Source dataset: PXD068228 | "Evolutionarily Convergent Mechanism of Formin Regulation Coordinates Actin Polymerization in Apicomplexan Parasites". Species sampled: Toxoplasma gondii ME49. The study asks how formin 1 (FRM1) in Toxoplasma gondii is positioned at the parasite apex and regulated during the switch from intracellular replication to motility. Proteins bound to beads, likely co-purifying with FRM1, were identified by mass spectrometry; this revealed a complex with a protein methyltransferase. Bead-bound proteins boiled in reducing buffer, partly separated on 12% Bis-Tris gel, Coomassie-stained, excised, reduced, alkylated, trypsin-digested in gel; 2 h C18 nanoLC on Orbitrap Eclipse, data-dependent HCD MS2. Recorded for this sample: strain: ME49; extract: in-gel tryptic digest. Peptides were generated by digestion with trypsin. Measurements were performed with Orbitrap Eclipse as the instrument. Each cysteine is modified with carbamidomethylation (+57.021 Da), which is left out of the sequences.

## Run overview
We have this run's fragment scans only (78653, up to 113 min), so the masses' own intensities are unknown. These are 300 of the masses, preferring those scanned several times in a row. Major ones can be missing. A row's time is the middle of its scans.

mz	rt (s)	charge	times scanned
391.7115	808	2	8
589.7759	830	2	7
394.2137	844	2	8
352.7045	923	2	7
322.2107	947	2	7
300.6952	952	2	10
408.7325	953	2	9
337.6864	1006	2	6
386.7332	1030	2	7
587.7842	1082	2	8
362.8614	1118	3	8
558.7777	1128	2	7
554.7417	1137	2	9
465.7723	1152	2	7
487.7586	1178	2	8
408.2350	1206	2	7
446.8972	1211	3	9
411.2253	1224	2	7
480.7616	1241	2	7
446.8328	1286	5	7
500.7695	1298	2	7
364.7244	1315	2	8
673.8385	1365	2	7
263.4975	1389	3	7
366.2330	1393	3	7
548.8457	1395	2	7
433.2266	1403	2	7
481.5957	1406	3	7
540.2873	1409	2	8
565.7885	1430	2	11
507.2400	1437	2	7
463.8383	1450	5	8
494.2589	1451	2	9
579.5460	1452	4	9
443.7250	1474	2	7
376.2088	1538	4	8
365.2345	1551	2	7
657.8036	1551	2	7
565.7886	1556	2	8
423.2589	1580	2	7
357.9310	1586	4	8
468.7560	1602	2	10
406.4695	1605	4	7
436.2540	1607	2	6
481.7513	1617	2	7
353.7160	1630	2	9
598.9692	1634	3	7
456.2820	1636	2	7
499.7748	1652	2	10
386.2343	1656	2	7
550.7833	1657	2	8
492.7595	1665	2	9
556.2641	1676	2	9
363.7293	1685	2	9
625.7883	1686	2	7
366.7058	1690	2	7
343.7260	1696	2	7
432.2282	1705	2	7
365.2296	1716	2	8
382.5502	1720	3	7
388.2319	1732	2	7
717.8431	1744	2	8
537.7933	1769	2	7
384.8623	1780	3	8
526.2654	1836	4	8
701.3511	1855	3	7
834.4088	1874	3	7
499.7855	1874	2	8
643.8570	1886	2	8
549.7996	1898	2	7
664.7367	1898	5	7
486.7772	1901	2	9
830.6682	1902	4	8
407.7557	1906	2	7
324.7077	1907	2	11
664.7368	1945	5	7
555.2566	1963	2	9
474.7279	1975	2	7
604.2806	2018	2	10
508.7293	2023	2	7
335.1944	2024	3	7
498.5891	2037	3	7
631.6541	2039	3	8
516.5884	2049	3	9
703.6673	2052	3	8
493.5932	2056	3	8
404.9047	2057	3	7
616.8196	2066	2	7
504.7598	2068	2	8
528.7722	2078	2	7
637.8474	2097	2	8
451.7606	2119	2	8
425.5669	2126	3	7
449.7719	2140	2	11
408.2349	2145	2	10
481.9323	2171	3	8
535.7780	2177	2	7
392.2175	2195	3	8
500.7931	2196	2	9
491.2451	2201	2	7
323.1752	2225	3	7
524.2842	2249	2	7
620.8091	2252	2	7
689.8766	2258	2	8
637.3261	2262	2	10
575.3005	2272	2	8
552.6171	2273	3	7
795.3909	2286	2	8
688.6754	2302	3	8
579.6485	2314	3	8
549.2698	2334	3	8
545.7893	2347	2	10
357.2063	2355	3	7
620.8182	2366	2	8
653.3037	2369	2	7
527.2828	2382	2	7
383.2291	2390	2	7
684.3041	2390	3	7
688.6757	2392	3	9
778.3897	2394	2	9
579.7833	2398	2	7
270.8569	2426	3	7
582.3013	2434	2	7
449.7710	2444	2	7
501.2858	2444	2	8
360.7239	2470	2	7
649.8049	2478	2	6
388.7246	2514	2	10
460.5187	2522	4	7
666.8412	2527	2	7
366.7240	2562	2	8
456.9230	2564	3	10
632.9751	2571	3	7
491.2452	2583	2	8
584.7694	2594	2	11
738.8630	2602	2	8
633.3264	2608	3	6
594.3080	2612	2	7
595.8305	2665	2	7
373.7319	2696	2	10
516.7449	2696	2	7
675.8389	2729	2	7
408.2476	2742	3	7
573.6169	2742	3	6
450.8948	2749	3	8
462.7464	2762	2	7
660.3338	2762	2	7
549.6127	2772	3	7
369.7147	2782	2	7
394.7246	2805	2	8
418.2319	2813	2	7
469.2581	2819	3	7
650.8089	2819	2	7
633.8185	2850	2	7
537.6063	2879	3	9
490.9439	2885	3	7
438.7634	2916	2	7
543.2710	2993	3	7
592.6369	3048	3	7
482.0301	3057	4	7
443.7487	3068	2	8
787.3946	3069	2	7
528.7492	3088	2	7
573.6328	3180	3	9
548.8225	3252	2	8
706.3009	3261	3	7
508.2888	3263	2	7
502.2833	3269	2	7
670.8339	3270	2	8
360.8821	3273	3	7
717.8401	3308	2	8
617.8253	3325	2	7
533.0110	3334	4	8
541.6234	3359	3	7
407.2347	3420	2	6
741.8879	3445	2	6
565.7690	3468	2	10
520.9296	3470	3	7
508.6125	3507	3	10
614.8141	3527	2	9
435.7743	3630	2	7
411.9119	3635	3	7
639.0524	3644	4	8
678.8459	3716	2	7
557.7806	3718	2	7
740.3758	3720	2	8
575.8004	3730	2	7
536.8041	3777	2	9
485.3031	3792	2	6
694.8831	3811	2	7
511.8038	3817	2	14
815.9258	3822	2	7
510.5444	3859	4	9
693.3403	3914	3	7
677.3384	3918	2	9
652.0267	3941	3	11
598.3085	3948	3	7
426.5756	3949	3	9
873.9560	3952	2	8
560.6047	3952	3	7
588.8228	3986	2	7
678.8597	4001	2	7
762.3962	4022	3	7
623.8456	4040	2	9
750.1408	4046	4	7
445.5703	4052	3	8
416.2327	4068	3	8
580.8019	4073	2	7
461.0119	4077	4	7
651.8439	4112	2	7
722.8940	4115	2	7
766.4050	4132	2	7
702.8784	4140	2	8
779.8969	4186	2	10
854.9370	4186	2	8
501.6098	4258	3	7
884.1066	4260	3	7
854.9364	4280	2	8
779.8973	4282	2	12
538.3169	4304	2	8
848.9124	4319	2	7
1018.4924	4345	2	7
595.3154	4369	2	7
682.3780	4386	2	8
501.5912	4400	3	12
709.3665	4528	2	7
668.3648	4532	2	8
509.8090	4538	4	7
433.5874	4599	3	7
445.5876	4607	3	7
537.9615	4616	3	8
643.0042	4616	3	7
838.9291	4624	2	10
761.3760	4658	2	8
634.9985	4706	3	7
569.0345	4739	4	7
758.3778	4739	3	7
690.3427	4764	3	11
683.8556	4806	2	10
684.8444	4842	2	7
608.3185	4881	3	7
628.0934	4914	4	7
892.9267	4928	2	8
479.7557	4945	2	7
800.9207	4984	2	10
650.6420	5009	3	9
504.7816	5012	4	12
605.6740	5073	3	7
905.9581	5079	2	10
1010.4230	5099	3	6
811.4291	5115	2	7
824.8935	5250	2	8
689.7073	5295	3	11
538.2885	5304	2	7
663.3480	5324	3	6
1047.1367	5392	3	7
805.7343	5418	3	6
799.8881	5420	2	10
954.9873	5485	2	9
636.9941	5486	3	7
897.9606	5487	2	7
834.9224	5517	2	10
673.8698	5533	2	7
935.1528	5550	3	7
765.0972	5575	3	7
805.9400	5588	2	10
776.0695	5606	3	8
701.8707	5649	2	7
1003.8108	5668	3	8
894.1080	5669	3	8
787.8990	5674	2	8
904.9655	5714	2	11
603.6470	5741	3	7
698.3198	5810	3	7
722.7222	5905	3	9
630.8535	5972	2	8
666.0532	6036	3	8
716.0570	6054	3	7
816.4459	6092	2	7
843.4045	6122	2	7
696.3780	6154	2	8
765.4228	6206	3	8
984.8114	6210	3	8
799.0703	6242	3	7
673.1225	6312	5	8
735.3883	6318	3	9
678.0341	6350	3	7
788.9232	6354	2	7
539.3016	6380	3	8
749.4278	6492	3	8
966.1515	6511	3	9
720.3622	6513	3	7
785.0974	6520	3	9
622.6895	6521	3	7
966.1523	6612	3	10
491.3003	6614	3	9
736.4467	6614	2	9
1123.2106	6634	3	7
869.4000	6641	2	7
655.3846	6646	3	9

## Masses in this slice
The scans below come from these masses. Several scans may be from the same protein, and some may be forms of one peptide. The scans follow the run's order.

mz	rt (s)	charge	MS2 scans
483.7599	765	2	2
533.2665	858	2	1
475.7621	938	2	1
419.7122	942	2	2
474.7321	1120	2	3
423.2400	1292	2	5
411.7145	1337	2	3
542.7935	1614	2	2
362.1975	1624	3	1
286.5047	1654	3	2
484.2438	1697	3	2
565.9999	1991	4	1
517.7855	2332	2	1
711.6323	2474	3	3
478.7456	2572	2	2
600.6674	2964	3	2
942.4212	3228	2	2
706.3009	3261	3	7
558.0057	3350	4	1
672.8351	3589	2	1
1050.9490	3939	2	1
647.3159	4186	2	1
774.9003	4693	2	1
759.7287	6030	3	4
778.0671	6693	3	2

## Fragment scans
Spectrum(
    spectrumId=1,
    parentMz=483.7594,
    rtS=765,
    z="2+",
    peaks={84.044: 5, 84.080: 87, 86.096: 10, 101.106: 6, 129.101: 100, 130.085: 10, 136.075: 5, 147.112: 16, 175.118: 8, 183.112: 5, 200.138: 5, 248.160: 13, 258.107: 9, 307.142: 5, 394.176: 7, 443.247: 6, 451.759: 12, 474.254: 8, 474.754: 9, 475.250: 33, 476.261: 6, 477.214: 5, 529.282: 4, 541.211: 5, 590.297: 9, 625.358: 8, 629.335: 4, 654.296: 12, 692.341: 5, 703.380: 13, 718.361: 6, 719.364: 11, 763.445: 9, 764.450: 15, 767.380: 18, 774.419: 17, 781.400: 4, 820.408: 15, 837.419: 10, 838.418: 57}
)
Interpreted peaks: 84.080 [K-NH3 immonium], 86.096 [L/I immonium], 101.106 [a1], 129.101 [y1-H2O], 130.085 [y1-NH3], 147.112 [y1], 183.112 [b2-NH3], 200.138 [b2], 307.142 [y2], 394.176 [y3], 451.759 [precursor-CH4SO^2], 474.754 [precursor-H2O^2], 475.250 [precursor-NH3^2], 477.214 [y4-CH4SO], 541.211 [y4], 590.297 [y5-CH4SO], 654.296 [y5], 703.380 [y6-CH4SO], 767.380 [y6], 774.419 [y7-CH4SO], 820.408 [b7], 838.418 [y7]
Candidate: KAILM(+15.99)SCK
Match probability: 99%
Other contenders: none in contention

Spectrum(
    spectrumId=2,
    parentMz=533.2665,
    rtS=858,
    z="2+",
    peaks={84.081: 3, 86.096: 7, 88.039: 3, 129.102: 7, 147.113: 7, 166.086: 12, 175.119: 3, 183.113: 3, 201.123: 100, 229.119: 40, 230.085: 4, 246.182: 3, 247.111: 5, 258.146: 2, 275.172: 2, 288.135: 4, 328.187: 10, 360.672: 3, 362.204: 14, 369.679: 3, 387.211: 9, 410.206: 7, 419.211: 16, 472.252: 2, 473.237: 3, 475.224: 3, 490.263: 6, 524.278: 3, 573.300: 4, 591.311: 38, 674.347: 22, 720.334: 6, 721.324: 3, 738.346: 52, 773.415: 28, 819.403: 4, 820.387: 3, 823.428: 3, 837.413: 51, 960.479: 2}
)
Interpreted peaks: 84.081 [K-NH3 immonium], 86.096 [L/I immonium], 88.039 [a1], 129.102 [y1-H2O], 147.113 [y1], 201.123 [a2], 229.119 [b2], 328.187 [b3], 360.672 [y6-H2O^2], 369.679 [y6^2], 410.206 [y7-H2O^2], 419.211 [y7^2], 720.334 [y6-H2O], 721.324 [y6-NH3], 738.346 [y6], 819.403 [y7-H2O], 820.387 [y7-NH3], 837.413 [y7]
Candidate: DLVESCKSK
Match probability: 55%
Other contenders: none in contention

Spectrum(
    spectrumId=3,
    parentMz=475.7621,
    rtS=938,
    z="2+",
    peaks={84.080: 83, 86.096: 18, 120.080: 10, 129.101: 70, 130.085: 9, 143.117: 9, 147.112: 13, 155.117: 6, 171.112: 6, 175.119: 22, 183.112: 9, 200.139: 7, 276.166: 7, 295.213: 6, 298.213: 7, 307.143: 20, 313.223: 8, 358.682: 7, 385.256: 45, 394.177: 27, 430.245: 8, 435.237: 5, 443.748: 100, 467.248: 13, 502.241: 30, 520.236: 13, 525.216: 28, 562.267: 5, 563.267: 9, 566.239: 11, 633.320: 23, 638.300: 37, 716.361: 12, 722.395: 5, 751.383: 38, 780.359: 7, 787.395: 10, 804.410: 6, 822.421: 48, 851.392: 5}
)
Compared with scan 1, the neutral mass is about 15.99 Da lighter. The peaks in common include that scan's b2, y1, y2 and y3. Moved by the same mass: that scan's b7 to 804.410, y4 to 525.216, y5 to 638.300, y6 to 751.383, y7 to 822.421.
Interpreted peaks: 84.080 [K-NH3 immonium], 86.096 [L/I immonium], 129.101 [y1-H2O], 130.085 [y1-NH3], 147.112 [y1], 183.112 [b2-NH3], 200.139 [b2], 295.213 [b3-H2O], 298.213 [AIL internal], 307.143 [y2], 313.223 [b3], 394.177 [y3], 467.248 [precursor-NH3^2], 525.216 [y4], 638.300 [y5], 751.383 [y6], 804.410 [b7], 822.421 [y7]
Candidate: KAILMSCK
Match probability: 99%
Other contenders: none in contention

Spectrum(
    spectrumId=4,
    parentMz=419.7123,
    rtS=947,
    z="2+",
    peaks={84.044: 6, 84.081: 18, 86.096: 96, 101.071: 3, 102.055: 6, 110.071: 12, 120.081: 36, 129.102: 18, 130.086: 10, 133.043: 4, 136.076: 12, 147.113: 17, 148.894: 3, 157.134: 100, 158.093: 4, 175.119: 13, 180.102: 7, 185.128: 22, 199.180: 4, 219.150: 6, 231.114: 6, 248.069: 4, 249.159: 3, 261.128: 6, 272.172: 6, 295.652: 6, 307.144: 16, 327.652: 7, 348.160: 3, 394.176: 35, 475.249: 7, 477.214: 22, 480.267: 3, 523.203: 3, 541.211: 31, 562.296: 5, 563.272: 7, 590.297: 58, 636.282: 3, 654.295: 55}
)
Against scan 1, the neutral mass is about 128.09 Da lighter. Recurring here: scan 1's y1, y2, y3, y4 and y5.
Interpreted peaks: 84.081 [K-NH3 immonium], 86.096 [L/I immonium], 129.102 [y1-H2O], 130.086 [y1-NH3], 133.043 [C(cam) immonium], 147.113 [y1], 157.134 [a2], 185.128 [b2], 248.069 [SC internal], 261.128 [LM(+15.99) internal], 295.652 [y5-CH4SO^2], 307.144 [y2], 327.652 [y5^2], 348.160 [LM(+15.99)S internal], 394.176 [y3], 477.214 [y4-CH4SO], 523.203 [y4-H2O], 541.211 [y4], 590.297 [y5-CH4SO], 636.282 [y5-H2O], 654.295 [y5]
Candidate: AILM(+15.99)SCK
Match probability: 99%
Other contenders: none in contention

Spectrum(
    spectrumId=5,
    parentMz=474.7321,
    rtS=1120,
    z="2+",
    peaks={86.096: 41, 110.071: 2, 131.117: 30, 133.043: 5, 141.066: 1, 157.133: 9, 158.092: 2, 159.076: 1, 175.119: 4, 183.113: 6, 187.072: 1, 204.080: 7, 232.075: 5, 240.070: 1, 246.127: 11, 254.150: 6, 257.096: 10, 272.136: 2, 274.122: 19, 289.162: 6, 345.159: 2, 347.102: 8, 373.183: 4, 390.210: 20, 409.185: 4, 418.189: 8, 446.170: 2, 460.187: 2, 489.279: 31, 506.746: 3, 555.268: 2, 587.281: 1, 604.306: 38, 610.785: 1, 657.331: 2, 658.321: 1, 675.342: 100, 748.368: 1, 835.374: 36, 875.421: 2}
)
Interpreted peaks: 86.096 [L/I immonium], 133.043 [C(cam) immonium], 141.066 [TG-H2O internal], 158.092 [y1-NH3], 159.076 [TG internal], 175.119 [y1], 187.072 [AD internal], 204.080 [CA-CO internal], 232.075 [CA internal], 246.127 [a2], 272.136 [y3-NH3], 274.122 [b2], 289.162 [y3], 345.159 [b3], 347.102 [CAD internal], 373.183 [y4-NH3], 390.210 [y4], 409.185 [y8-H2O^2], 418.189 [y8^2], 446.170 [CADV internal], 460.187 [b4], 489.279 [y5], 587.281 [y6-NH3], 604.306 [y6], 657.331 [y7-H2O], 658.321 [y7-NH3], 675.342 [y7], 835.374 [y8]
Candidate: LCADVTGGR
Match probability: 99%
Other contenders: none in contention

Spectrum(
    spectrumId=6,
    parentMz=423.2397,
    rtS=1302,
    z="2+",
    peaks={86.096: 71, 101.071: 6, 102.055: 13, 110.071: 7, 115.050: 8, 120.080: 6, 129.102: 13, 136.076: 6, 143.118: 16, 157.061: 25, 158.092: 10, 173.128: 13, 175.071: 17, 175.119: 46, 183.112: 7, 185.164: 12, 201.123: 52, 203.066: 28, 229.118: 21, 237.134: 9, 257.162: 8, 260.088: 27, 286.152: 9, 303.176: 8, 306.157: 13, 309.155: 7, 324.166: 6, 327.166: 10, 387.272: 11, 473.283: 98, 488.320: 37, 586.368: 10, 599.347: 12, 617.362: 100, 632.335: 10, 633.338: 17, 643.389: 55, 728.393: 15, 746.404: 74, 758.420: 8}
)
Interpreted peaks: 86.096 [L/I immonium], 102.055 [E immonium], 158.092 [y1-NH3], 175.119 [y1], 201.123 [a2], 229.118 [b2], 257.162 [y2-NH3], 387.272 [y3], 488.320 [y4], 599.347 [y5-H2O], 617.362 [y5], 728.393 [y6-H2O], 746.404 [y6]
Candidate: VEETLVR
Match probability: 99%
Other contenders: none in contention

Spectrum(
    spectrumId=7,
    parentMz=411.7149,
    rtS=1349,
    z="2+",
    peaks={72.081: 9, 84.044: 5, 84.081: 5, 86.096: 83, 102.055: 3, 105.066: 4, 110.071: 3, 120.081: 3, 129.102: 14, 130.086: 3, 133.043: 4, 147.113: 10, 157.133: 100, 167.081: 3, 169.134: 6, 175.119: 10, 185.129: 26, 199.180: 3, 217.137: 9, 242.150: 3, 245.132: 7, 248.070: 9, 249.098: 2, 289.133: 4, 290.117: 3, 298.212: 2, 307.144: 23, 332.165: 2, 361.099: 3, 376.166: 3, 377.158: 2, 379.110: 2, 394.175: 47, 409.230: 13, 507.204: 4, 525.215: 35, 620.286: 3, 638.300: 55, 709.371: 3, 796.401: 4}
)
Compared with scan 4, the neutral mass is about 15.99 Da lighter. Shared peaks include scan 4's b2, y1, y2 and y3. Shifted by that mass: that scan's y4 to 525.215, y5 to 638.300.
Interpreted peaks: 84.081 [K-NH3 immonium], 86.096 [L/I immonium], 129.102 [y1-H2O], 130.086 [y1-NH3], 133.043 [C(cam) immonium], 147.113 [y1], 157.133 [a2], 185.129 [b2], 217.137 [LM-CO internal], 245.132 [LM internal], 248.070 [SC internal], 289.133 [y2-H2O], 290.117 [y2-NH3], 298.212 [b3], 307.144 [y2], 332.165 [LMS internal], 361.099 [MSC-H2O internal], 376.166 [y3-H2O], 379.110 [MSC internal], 394.175 [y3], 507.204 [y4-H2O], 525.215 [y4], 620.286 [y5-H2O], 638.300 [y5]
Candidate: AILMSCK
Match probability: 99%
Other contenders: none in contention

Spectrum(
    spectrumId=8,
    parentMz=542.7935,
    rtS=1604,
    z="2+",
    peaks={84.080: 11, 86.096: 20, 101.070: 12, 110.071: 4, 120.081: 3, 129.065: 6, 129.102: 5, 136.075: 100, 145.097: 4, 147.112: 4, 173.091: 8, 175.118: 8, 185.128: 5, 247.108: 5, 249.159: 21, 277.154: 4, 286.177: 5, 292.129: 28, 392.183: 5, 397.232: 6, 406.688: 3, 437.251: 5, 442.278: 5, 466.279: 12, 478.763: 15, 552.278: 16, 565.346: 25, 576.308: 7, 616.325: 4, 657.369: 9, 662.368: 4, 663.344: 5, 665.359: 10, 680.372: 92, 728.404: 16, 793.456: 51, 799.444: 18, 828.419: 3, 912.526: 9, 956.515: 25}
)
Interpreted peaks: 84.080 [K-NH3 immonium], 86.096 [L/I immonium], 101.070 [a2], 129.065 [b2], 129.102 [y1-H2O], 136.075 [Y immonium], 147.112 [y1], 249.159 [YI-CO internal], 277.154 [YI internal], 292.129 [b3], 392.183 [YID internal], 397.232 [y6^2], 466.279 [y3], 478.763 [y7^2], 565.346 [y4], 662.368 [y5-H2O], 663.344 [y5-NH3], 680.372 [y5], 793.456 [y6], 956.515 [y7]
Candidate: GAYIDVYRK
Match probability: 99%
Other contenders: none in contention

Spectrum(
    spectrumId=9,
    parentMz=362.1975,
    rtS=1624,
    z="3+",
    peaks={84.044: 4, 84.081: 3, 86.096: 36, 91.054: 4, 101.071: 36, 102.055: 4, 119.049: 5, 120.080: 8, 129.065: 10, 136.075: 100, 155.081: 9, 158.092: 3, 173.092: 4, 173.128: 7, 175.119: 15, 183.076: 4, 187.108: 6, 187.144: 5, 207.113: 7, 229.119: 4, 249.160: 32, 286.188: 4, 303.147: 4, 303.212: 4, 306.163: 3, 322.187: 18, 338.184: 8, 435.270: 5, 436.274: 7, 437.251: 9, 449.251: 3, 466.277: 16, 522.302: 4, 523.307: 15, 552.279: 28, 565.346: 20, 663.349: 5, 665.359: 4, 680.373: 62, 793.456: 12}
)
Same neutral mass as scan 8, at another charge and at about the same time. The peaks in common include scan 8's b2, y3, y4, y5 and y6.
Interpreted peaks: 84.081 [K-NH3 immonium], 86.096 [L/I immonium], 101.071 [a2], 129.065 [b2], 136.075 [Y immonium], 229.119 [ID internal], 286.188 [y2-NH3], 303.212 [y2], 449.251 [y3-NH3], 466.277 [y3], 565.346 [y4], 663.349 [y5-NH3], 680.373 [y5], 793.456 [y6]
Candidate: GAYIDVYRK
Match probability: 99%
Other contenders: none in contention

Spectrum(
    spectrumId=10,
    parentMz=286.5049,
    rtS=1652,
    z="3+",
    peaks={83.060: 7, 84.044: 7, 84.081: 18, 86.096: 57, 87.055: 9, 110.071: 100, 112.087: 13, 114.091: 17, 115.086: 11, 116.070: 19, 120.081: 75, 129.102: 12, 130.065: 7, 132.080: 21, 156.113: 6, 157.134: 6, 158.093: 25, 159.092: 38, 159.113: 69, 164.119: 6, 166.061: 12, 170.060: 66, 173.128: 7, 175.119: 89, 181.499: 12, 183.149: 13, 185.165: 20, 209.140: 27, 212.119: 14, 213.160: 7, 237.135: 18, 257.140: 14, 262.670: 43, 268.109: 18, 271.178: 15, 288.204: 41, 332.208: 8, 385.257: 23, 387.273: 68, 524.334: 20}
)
Interpreted peaks: 86.096 [L/I immonium], 110.071 [H immonium], 112.087 [R-NH3 immonium], 120.081 [F immonium], 158.093 [y1-NH3], 159.113 [a2], 175.119 [y1], 185.165 [VI-CO internal], 209.140 [HV-CO internal], 213.160 [VI internal], 237.135 [HV internal], 262.670 [y4^2], 271.178 [y2-NH3], 288.204 [y2], 387.273 [y3], 524.334 [y4]
Candidate: SVFHVIR
Match probability: 95%
Other contenders: none in contention

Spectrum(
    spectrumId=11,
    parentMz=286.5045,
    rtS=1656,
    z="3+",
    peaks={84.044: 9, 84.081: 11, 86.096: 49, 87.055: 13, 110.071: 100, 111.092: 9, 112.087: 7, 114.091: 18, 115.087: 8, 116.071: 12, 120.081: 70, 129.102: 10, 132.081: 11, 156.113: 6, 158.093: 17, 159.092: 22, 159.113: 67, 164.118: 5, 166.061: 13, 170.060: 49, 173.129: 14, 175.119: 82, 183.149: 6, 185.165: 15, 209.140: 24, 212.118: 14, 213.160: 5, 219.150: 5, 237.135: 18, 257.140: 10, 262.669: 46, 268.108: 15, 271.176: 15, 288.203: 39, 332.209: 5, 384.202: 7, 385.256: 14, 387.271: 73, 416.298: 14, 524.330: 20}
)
Same precursor as scan 10 and at about the same time. Shared peaks include that scan's y1, y2, y3, y4 and y4^2.
Interpreted peaks: 86.096 [L/I immonium], 110.071 [H immonium], 112.087 [R-NH3 immonium], 120.081 [F immonium], 158.093 [y1-NH3], 159.113 [a2], 175.119 [y1], 185.165 [VI-CO internal], 209.140 [HV-CO internal], 213.160 [VI internal], 237.135 [HV internal], 262.669 [y4^2], 271.176 [y2-NH3], 288.203 [y2], 384.202 [VFH internal], 387.271 [y3], 524.330 [y4]
Candidate: SVFHVIR
Match probability: 99%
Other contenders: none in contention

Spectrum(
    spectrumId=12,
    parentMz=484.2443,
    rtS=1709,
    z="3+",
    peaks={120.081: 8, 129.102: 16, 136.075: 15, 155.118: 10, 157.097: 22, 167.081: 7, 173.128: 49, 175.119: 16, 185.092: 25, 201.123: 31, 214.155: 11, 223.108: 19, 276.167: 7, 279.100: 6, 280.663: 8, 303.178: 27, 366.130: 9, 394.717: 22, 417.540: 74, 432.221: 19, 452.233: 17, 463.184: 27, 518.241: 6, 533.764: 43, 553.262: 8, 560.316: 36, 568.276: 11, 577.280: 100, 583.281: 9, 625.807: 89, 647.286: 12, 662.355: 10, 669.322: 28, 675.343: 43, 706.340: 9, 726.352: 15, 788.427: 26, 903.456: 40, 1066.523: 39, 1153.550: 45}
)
Interpreted peaks: 136.075 [Y immonium], 157.097 [SP-CO internal], 167.081 [SP-H2O internal], 173.128 [a2], 175.119 [y1], 185.092 [SP internal], 201.123 [b2], 279.100 [YD internal], 280.663 [y4^2], 303.178 [y2], 366.130 [SYD internal], 394.717 [y6^2], 417.540 [y10^3], 432.221 [y3], 452.233 [y7^2], 463.184 [PSYD internal], 533.764 [y8^2], 560.316 [y4], 568.276 [y9-H2O^2], 577.280 [y9^2], 625.807 [y10^2], 669.322 [y11^2], 675.343 [y5], 788.427 [y6], 903.456 [y7], 1066.523 [y8], 1153.550 [y9]
Candidate: LSPSYDIDKEQR
Match probability: 99%
Other contenders: none in contention

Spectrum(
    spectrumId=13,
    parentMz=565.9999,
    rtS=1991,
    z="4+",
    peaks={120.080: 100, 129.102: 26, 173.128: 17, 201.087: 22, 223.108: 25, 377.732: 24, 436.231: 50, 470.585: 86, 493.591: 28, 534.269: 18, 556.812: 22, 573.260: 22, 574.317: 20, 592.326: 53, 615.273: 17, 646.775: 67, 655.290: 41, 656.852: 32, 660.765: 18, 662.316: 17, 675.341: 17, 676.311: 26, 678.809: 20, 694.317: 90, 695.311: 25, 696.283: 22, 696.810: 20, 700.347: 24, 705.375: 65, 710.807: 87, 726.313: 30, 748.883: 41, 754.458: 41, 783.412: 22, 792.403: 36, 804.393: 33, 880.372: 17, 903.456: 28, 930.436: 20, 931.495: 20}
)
Interpreted peaks: 120.080 [F immonium], 436.231 [y3], 573.260 [b10^2], 646.775 [b11^2], 662.316 [b6-CH4SO], 676.311 [y5-H2O], 694.317 [y5], 710.807 [b12^2], 726.313 [b6]
Candidate: KYAM(+15.99)TDPQHGM(+15.99)QFEEFNR
Match probability: 90%
Other contenders: none in contention

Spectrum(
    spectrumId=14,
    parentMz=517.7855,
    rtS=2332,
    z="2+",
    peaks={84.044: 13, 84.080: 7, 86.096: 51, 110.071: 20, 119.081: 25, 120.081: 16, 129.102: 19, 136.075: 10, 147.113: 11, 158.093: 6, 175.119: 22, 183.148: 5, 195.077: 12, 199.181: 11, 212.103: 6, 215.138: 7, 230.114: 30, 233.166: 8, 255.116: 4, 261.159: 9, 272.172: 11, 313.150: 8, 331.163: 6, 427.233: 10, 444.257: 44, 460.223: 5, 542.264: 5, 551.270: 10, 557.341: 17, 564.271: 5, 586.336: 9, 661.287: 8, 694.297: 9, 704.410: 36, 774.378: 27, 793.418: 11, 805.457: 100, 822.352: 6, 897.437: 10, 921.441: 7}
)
Interpreted peaks: 84.044 [Q-NH3 immonium], 86.096 [L/I immonium], 120.081 [F immonium], 158.093 [y1-NH3], 175.119 [y1], 212.103 [b2-H2O], 230.114 [b2], 233.166 [FL-CO internal], 261.159 [FL internal], 313.150 [b3-H2O], 331.163 [b3], 427.233 [y4-NH3], 444.257 [y4], 460.223 [b4-H2O], 557.341 [y5], 704.410 [y6], 805.457 [y7]
Candidate: TQTFLPATR
Match probability: 99%
Other contenders: none in contention

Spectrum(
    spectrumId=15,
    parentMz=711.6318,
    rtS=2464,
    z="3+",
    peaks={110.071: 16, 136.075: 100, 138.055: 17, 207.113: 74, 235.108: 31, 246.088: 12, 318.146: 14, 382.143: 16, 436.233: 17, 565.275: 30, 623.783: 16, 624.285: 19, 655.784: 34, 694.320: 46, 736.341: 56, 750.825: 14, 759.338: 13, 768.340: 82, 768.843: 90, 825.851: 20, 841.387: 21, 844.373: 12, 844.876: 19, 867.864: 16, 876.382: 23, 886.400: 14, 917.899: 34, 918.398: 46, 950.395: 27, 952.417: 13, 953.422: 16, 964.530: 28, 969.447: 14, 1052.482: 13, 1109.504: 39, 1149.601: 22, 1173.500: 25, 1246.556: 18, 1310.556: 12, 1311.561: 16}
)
Interpreted peaks: 110.071 [H immonium], 136.075 [Y immonium], 207.113 [a2], 235.108 [b2], 318.146 [b3-CH4SO], 382.143 [b3], 436.233 [y3], 565.275 [y4], 623.783 [y10-CH4SO^2], 624.285 [y10-CH4SO^2 M+1], 655.784 [y10^2], 694.320 [y5], 736.341 [y12-CH4SO^2], 759.338 [y12-H2O^2], 768.340 [y12^2], 768.843 [y12^2 M+1], 825.851 [y13^2], 841.387 [y6], 844.373 [y14-CH4SO^2], 844.876 [y14-CH4SO^2 M+1], 867.864 [y14-NH3^2], 876.382 [y14^2], 952.417 [y7-NH3], 969.447 [y7], 1052.482 [y8-CH4SO], 1109.504 [y9-CH4SO], 1173.500 [y9], 1246.556 [y10-CH4SO], 1310.556 [y10], 1311.561 [y10 M+1]
Candidate: YAM(+15.99)TDPQHGM(+15.99)QFEEFNR
Match probability: 99%
Other contenders: none in contention

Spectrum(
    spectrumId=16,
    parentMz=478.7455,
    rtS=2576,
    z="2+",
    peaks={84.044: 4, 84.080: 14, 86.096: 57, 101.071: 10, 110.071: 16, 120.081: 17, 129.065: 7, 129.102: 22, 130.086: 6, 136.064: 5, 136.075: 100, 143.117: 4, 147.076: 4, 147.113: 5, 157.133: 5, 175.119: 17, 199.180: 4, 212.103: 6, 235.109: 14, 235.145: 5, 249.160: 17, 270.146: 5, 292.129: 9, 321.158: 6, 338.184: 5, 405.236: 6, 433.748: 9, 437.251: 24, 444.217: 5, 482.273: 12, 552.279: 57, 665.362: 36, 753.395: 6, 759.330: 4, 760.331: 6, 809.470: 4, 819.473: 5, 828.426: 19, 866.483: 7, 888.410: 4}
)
Against scan 9, the neutral mass is about 128.09 Da lighter. Shared peaks include that scan's b2. Shifted by that mass: scan 9's y2 to 175.119 (y1 here), y3 to 338.184 (y2 here), y4 to 437.251 (y3 here), y5 to 552.279 (y4 here), y6 to 665.362 (y5 here).
Interpreted peaks: 86.096 [L/I immonium], 101.071 [a2], 129.065 [b2], 136.075 [Y immonium], 175.119 [y1], 235.109 [AY internal], 292.129 [b3], 321.158 [y2-NH3], 338.184 [y2], 437.251 [y3], 552.279 [y4], 665.362 [y5], 828.426 [y6]
Candidate: GAYIDVYR
Match probability: 99%
Other contenders: none in contention

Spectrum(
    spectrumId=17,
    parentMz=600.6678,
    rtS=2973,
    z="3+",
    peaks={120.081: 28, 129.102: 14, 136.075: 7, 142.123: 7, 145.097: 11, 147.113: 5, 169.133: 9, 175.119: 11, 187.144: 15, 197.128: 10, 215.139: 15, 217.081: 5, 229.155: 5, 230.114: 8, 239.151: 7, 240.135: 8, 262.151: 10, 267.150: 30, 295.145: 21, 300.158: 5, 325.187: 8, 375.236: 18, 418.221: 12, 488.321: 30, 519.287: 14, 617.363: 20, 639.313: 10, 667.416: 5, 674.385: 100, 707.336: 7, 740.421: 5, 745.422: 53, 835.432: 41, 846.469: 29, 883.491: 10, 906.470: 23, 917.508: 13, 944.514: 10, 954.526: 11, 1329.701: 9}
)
Interpreted peaks: 175.119 [y1], 187.144 [a2], 197.128 [b2-H2O], 215.139 [b2], 217.081 [SE internal], 230.114 [TQ internal], 262.151 [y2], 300.158 [GEI internal], 325.187 [b3-H2O], 375.236 [y3], 488.321 [y4], 519.287 [b10-H2O^2], 617.363 [y5], 667.416 [b6], 674.385 [y6], 745.422 [y7], 846.469 [y8], 883.491 [b8], 917.508 [y9], 954.526 [b9], 1329.701 [y13]
Candidate: LTQKPVSEATAGEILSR
Match probability: 99%
Other contenders: none in contention

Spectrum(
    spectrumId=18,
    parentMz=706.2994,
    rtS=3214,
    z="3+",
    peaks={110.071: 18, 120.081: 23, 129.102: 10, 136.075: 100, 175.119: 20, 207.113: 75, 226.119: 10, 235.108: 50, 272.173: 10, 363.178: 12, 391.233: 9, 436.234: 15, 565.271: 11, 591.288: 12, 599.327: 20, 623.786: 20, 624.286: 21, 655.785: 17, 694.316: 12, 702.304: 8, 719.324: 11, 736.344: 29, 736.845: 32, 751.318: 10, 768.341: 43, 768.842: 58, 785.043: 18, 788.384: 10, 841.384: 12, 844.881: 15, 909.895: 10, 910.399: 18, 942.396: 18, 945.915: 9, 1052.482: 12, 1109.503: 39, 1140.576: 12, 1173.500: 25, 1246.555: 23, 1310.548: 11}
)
Against scan 15, this peptide measures about 16.00 Da lighter. Shared peaks include scan 15's y3, y4, y5, y6, y9, y10, y10^2 and y12^2.
Interpreted peaks: 110.071 [H immonium], 120.081 [F immonium], 136.075 [Y immonium], 175.119 [y1], 207.113 [a2], 226.119 [PQ internal], 235.108 [b2], 363.178 [PQH internal], 436.234 [y3], 565.271 [y4], 623.786 [y10-CH4SO^2], 624.286 [y10-CH4SO^2 M+1], 655.785 [y10^2], 694.316 [y5], 736.344 [y12-CH4SO^2], 736.845 [y12-CH4SO^2 M+1], 768.341 [y12^2], 768.842 [y12^2 M+1], 841.384 [y6], 1052.482 [y8-CH4SO], 1109.503 [y9-CH4SO], 1173.500 [y9], 1246.555 [y10-CH4SO], 1310.548 [y10]
Candidate: YAMTDPQHGM(+15.99)QFEEFNR
Match probability: 99%
Other contenders: none in contention

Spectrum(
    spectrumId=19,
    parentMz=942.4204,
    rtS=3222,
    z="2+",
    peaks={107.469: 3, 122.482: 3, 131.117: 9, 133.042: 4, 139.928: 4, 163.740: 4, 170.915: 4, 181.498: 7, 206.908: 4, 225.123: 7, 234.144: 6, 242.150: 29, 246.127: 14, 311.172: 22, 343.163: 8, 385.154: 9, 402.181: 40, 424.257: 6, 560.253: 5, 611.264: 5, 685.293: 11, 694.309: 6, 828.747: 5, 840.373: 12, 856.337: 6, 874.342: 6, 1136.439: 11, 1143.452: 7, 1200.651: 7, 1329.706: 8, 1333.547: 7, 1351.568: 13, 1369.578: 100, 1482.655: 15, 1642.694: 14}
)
Interpreted peaks: 133.042 [C(cam) immonium], 225.123 [b2-NH3], 234.144 [y2], 242.150 [b2], 385.154 [b3-NH3], 402.181 [b3], 611.264 [y5], 685.293 [y12^2], 694.309 [y6-H2O], 840.373 [y7], 1351.568 [y12-H2O], 1369.578 [y12], 1482.655 [y13], 1642.694 [y14]
Candidate: LQCLPESTDQTDFDSK
Match probability: 90%
Other contenders: none in contention

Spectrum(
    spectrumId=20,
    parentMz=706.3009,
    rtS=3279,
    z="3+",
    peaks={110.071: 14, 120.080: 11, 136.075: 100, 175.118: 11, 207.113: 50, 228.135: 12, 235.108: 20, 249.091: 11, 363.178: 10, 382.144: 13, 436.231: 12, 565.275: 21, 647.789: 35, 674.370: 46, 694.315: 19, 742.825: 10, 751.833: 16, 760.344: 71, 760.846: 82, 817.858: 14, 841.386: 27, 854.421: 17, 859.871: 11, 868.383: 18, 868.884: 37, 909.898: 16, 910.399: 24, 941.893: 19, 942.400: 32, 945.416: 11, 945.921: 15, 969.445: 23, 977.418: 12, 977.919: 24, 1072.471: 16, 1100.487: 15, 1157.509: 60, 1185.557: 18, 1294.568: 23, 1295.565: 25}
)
The same precursor as scan 18. A modification may sit on another residue here, which would move the fragments between the two sites. Recurring here: scan 18's b2, y1, y3, y4, y5 and y6.
Interpreted peaks: 110.071 [H immonium], 120.080 [F immonium], 136.075 [Y immonium], 175.118 [y1], 207.113 [a2], 235.108 [b2], 249.091 [M(+15.99)T internal], 363.178 [PQH internal], 382.144 [b3], 436.231 [y3], 565.275 [y4], 647.789 [y10^2], 694.315 [y5], 751.833 [y12-NH3^2], 760.344 [y12^2], 760.846 [y12^2 M+1], 817.858 [y13^2], 841.386 [y6], 859.871 [y14-NH3^2], 868.383 [y14^2], 868.884 [y14^2 M+1], 909.898 [y15-CH4SO^2], 910.399 [y15-CH4SO^2 M+1], 941.893 [y15^2], 942.400 [y15^2 M+1], 945.416 [y16-CH4SO^2], 945.921 [y16-CH4SO^2 M+1], 969.445 [y7], 977.418 [y16^2], 977.919 [y16^2 M+1], 1100.487 [y8], 1157.509 [y9], 1294.568 [y10], 1295.565 [y10 M+1]
Candidate: YAM(+15.99)TDPQHGMQFEEFNR
Match probability: 99%
Other contenders: none in contention

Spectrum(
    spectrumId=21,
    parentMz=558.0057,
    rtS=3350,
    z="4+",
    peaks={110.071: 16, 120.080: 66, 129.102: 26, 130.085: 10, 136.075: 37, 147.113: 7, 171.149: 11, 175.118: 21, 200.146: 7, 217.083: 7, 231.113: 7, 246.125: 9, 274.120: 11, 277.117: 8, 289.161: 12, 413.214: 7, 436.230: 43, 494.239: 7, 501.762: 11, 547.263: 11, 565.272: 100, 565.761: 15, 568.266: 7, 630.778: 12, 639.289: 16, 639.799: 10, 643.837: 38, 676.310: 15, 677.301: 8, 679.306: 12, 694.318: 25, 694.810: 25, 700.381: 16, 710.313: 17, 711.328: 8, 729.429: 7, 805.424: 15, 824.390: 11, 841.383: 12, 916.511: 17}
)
Relative to scan 13, the neutral mass is about 31.98 Da lighter. Recurring here: scan 13's y3 and y5. Moved by the same mass, divided by the ion's charge: scan 13's b11^2 to 630.778, b12^2 to 694.810.
Interpreted peaks: 110.071 [H immonium], 120.080 [F immonium], 136.075 [Y immonium], 175.118 [y1], 217.083 [TD internal], 277.117 [FE internal], 289.161 [y2], 436.230 [y3], 494.239 [b4], 547.263 [y4-H2O], 565.272 [y4], 630.778 [b11^2], 676.310 [y5-H2O], 694.318 [y5], 694.810 [b12^2], 710.313 [b6], 841.383 [y6]
Candidate: KYAMTDPQHGMQFEEFNR
Match probability: 90%
Other contenders: none in contention

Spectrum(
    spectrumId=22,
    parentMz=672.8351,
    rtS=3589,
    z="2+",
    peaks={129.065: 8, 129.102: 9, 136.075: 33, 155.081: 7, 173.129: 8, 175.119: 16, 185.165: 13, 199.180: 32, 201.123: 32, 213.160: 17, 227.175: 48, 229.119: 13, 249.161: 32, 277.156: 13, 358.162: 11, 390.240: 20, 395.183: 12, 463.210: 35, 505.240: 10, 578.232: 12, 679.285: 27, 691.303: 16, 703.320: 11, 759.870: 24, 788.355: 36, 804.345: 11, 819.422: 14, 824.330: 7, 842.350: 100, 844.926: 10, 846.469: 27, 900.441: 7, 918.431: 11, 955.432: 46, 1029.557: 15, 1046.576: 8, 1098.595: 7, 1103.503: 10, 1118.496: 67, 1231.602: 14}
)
Interpreted peaks: 129.065 [GA internal], 136.075 [Y immonium], 175.119 [y1], 199.180 [a2], 227.175 [b2], 249.161 [LY-CO internal], 277.156 [LY internal], 390.240 [b3], 463.210 [y4], 578.232 [y5], 679.285 [y6], 824.330 [y7-H2O], 842.350 [y7], 955.432 [y8], 1118.496 [y9]
Candidate: ILYIYTDGACR
Match probability: 99%
Other contenders: none in contention

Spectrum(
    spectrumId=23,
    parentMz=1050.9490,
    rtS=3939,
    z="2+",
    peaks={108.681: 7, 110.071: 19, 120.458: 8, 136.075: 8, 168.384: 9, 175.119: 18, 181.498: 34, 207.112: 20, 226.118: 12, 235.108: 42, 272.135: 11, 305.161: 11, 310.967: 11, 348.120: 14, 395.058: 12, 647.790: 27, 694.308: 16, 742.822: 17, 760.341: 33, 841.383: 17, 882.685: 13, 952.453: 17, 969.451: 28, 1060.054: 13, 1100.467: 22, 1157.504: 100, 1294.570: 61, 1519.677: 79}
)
Relative to scan 18, this peptide measures about 15.99 Da lighter. Shared peaks include scan 18's b2, y1 and y6. Shifted by that mass, divided by the ion's charge: that scan's y9 to 1157.504, y10 to 1294.570, y10^2 to 647.790, y12^2 to 760.341.
Interpreted peaks: 110.071 [H immonium], 136.075 [Y immonium], 175.119 [y1], 207.112 [a2], 226.118 [PQ internal], 235.108 [b2], 272.135 [y2-NH3], 348.120 [MTD internal], 647.790 [y10^2], 760.341 [y12^2], 841.383 [y6], 969.451 [y7], 1157.504 [y9], 1294.570 [y10], 1519.677 [y12]
Candidate: YAMTDPQHGMQFEEFNR
Match probability: 99%
Other contenders: none in contention

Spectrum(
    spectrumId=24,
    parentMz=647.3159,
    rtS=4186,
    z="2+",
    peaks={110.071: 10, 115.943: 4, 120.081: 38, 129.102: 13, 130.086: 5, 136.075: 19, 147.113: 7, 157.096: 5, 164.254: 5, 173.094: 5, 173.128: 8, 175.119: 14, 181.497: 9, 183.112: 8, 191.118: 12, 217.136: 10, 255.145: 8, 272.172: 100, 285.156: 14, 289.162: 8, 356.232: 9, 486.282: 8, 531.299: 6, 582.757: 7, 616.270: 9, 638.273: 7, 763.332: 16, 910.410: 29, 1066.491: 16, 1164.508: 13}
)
Interpreted peaks: 120.081 [F immonium], 129.102 [GV-CO internal], 157.096 [GV internal], 175.119 [y1], 255.145 [y2-NH3], 272.172 [y2], 285.156 [b4], 531.299 [b6], 616.270 [y6], 763.332 [y7], 910.410 [y8], 1066.491 [y10]
Candidate: AGVGVFFGDGDPR
Match probability: 99%
Other contenders: none in contention

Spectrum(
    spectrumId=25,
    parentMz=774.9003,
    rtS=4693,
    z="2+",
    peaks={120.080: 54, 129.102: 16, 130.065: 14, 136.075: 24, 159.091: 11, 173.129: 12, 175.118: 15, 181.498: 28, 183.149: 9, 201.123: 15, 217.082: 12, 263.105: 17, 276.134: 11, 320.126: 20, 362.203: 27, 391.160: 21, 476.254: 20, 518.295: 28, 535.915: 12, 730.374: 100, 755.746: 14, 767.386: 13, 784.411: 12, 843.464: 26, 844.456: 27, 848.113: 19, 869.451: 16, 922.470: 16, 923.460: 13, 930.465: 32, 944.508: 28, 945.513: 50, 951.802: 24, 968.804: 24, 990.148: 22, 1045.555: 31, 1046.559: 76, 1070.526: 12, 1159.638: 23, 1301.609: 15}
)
Interpreted peaks: 120.080 [F immonium], 129.102 [y1-H2O], 276.134 [b3], 320.126 [GFD internal], 362.203 [y3], 391.160 [b4], 518.295 [y5], 730.374 [y7], 843.464 [y8], 944.508 [y9], 1045.555 [y10], 1070.526 [b11-H2O]
Candidate: AGFDLTTLPDGVSQK
Match probability: 99%
Other contenders: none in contention

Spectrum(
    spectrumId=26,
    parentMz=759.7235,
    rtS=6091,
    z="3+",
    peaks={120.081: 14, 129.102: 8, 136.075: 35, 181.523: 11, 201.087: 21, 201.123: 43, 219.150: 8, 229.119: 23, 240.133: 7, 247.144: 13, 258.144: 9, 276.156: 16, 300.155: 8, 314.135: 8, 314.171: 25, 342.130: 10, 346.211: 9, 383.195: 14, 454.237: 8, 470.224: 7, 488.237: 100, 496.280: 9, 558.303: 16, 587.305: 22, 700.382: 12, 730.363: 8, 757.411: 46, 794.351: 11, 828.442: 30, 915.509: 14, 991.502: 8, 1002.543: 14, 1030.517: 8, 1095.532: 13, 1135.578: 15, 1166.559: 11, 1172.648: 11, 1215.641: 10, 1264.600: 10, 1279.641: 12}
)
Interpreted peaks: 129.102 [y1-H2O], 136.075 [Y immonium], 201.087 [b2], 201.123 [LS internal], 258.144 [y2-H2O], 276.156 [y2], 300.155 [LEG internal], 314.171 [b3], 342.130 [PDE internal], 470.224 [y4-H2O], 488.237 [y4], 496.280 [b5-H2O], 587.305 [y5], 700.382 [y6], 757.411 [y7], 828.442 [y8], 991.502 [y9], 1030.517 [y10-H2O], 1135.578 [y11], 1264.600 [y12]
Candidate: AELLSLEGSLESGYAGLVPDEK
Match probability: 99%
Other contenders: none in contention

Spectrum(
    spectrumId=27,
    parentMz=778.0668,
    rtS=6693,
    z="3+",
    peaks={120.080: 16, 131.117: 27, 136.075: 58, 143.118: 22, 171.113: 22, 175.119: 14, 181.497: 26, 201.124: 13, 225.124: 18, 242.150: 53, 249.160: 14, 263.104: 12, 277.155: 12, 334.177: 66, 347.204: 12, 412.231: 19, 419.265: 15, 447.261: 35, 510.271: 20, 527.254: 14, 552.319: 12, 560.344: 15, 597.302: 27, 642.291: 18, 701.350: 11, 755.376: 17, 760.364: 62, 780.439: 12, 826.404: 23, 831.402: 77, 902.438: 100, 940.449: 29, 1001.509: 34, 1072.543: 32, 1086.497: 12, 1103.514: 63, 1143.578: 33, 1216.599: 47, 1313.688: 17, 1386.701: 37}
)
Interpreted peaks: 120.080 [F immonium], 136.075 [Y immonium], 225.124 [b2-NH3], 242.150 [b2], 412.231 [y3], 447.261 [GIIY internal], 527.254 [y4], 642.291 [y5], 701.350 [b6-NH3], 755.376 [y6], 826.404 [y7], 940.449 [y8], 1086.497 [y9-NH3], 1103.514 [y9], 1216.599 [y10], 1386.701 [y12]
Candidate: LQFDITDLGIIYNALDDHQK
Match probability: 99%
Other contenders: none in contention

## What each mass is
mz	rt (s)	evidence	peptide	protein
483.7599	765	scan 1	KAILM(+15.99)SCK	COPI associated protein, putative (A0A125YRL0)
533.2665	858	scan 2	DLVESCKSK (uncertain)	MIC8, if the peptide is right
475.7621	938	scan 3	KAILMSCK	COPI associated protein, putative (A0A125YRL0)
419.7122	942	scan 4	AILM(+15.99)SCK	COPI associated protein, putative (A0A125YRL0)
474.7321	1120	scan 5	LCADVTGGR	COPI associated protein, putative (A0A125YRL0)
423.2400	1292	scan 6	VEETLVR	COPI associated protein, putative (A0A125YRL0)
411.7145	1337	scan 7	AILMSCK	COPI associated protein, putative (A0A125YRL0)
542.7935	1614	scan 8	GAYIDVYRK	COPI associated protein, putative (A0A125YRL0)
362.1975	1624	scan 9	GAYIDVYRK	COPI associated protein, putative (A0A125YRL0)
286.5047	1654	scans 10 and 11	SVFHVIR	RPA43
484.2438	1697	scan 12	LSPSYDIDKEQR	RPA43
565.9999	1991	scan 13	KYAM(+15.99)TDPQHGM(+15.99)QFEEFNR	COPI associated protein, putative (A0A125YRL0)
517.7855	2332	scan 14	TQTFLPATR	ribonuclease H (S8GRD1)
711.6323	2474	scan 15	YAM(+15.99)TDPQHGM(+15.99)QFEEFNR	COPI associated protein, putative (A0A125YRL0)
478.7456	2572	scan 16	GAYIDVYR	COPI associated protein, putative (A0A125YRL0)
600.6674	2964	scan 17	LTQKPVSEATAGEILSR	RPA43
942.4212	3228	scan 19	LQCLPESTDQTDFDSK	MIC8
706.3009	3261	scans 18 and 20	YAM(+15.99)TDPQHGMQFEEFNR	COPI associated protein, putative (A0A125YRL0)
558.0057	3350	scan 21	KYAMTDPQHGMQFEEFNR	COPI associated protein, putative (A0A125YRL0)
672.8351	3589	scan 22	ILYIYTDGACR	ribonuclease H (S8GRD1)
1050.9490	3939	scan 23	YAMTDPQHGMQFEEFNR	COPI associated protein, putative (A0A125YRL0)
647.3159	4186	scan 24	AGVGVFFGDGDPR	ribonuclease H (S8GRD1)
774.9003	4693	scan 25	AGFDLTTLPDGVSQK	MIC8
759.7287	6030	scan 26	AELLSLEGSLESGYAGLVPDEK	RPA43
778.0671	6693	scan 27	LQFDITDLGIIYNALDDHQK	COPI associated protein, putative (A0A125YRL0)

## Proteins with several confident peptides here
- Scans 1, 3, 4, 5, 6, 7, 8, 9, 13, 15, 16, 18, 20, 21, 23 and 27: 9 peptides of COPI associated protein, putative (TGME49_260500, A0A125YRL0). These scans cover residues 43-49 and 189-251 of its 270 residues.
- Scans 10, 11, 12, 17 and 26: 4 peptides of DNA-directed RNA polymerase I RPA43 (RPA43, A0A125YW68). These scans cover residues 9-25, 103-109, 231-242 and 272-293 of its 477 residues.
- Scans 14, 22 and 24: 3 peptides of ribonuclease H (TGME49_220450, S8GRD1). These scans cover residues 357-367, 377-389 and 478-486 of its 657 residues.
- Scans 19 and 25: 2 peptides of Micronemal protein 8 (MIC8, Q9BIM7). These scans cover residues 287-301 and 576-591 of its 684 residues. Scan 2 may belong here too.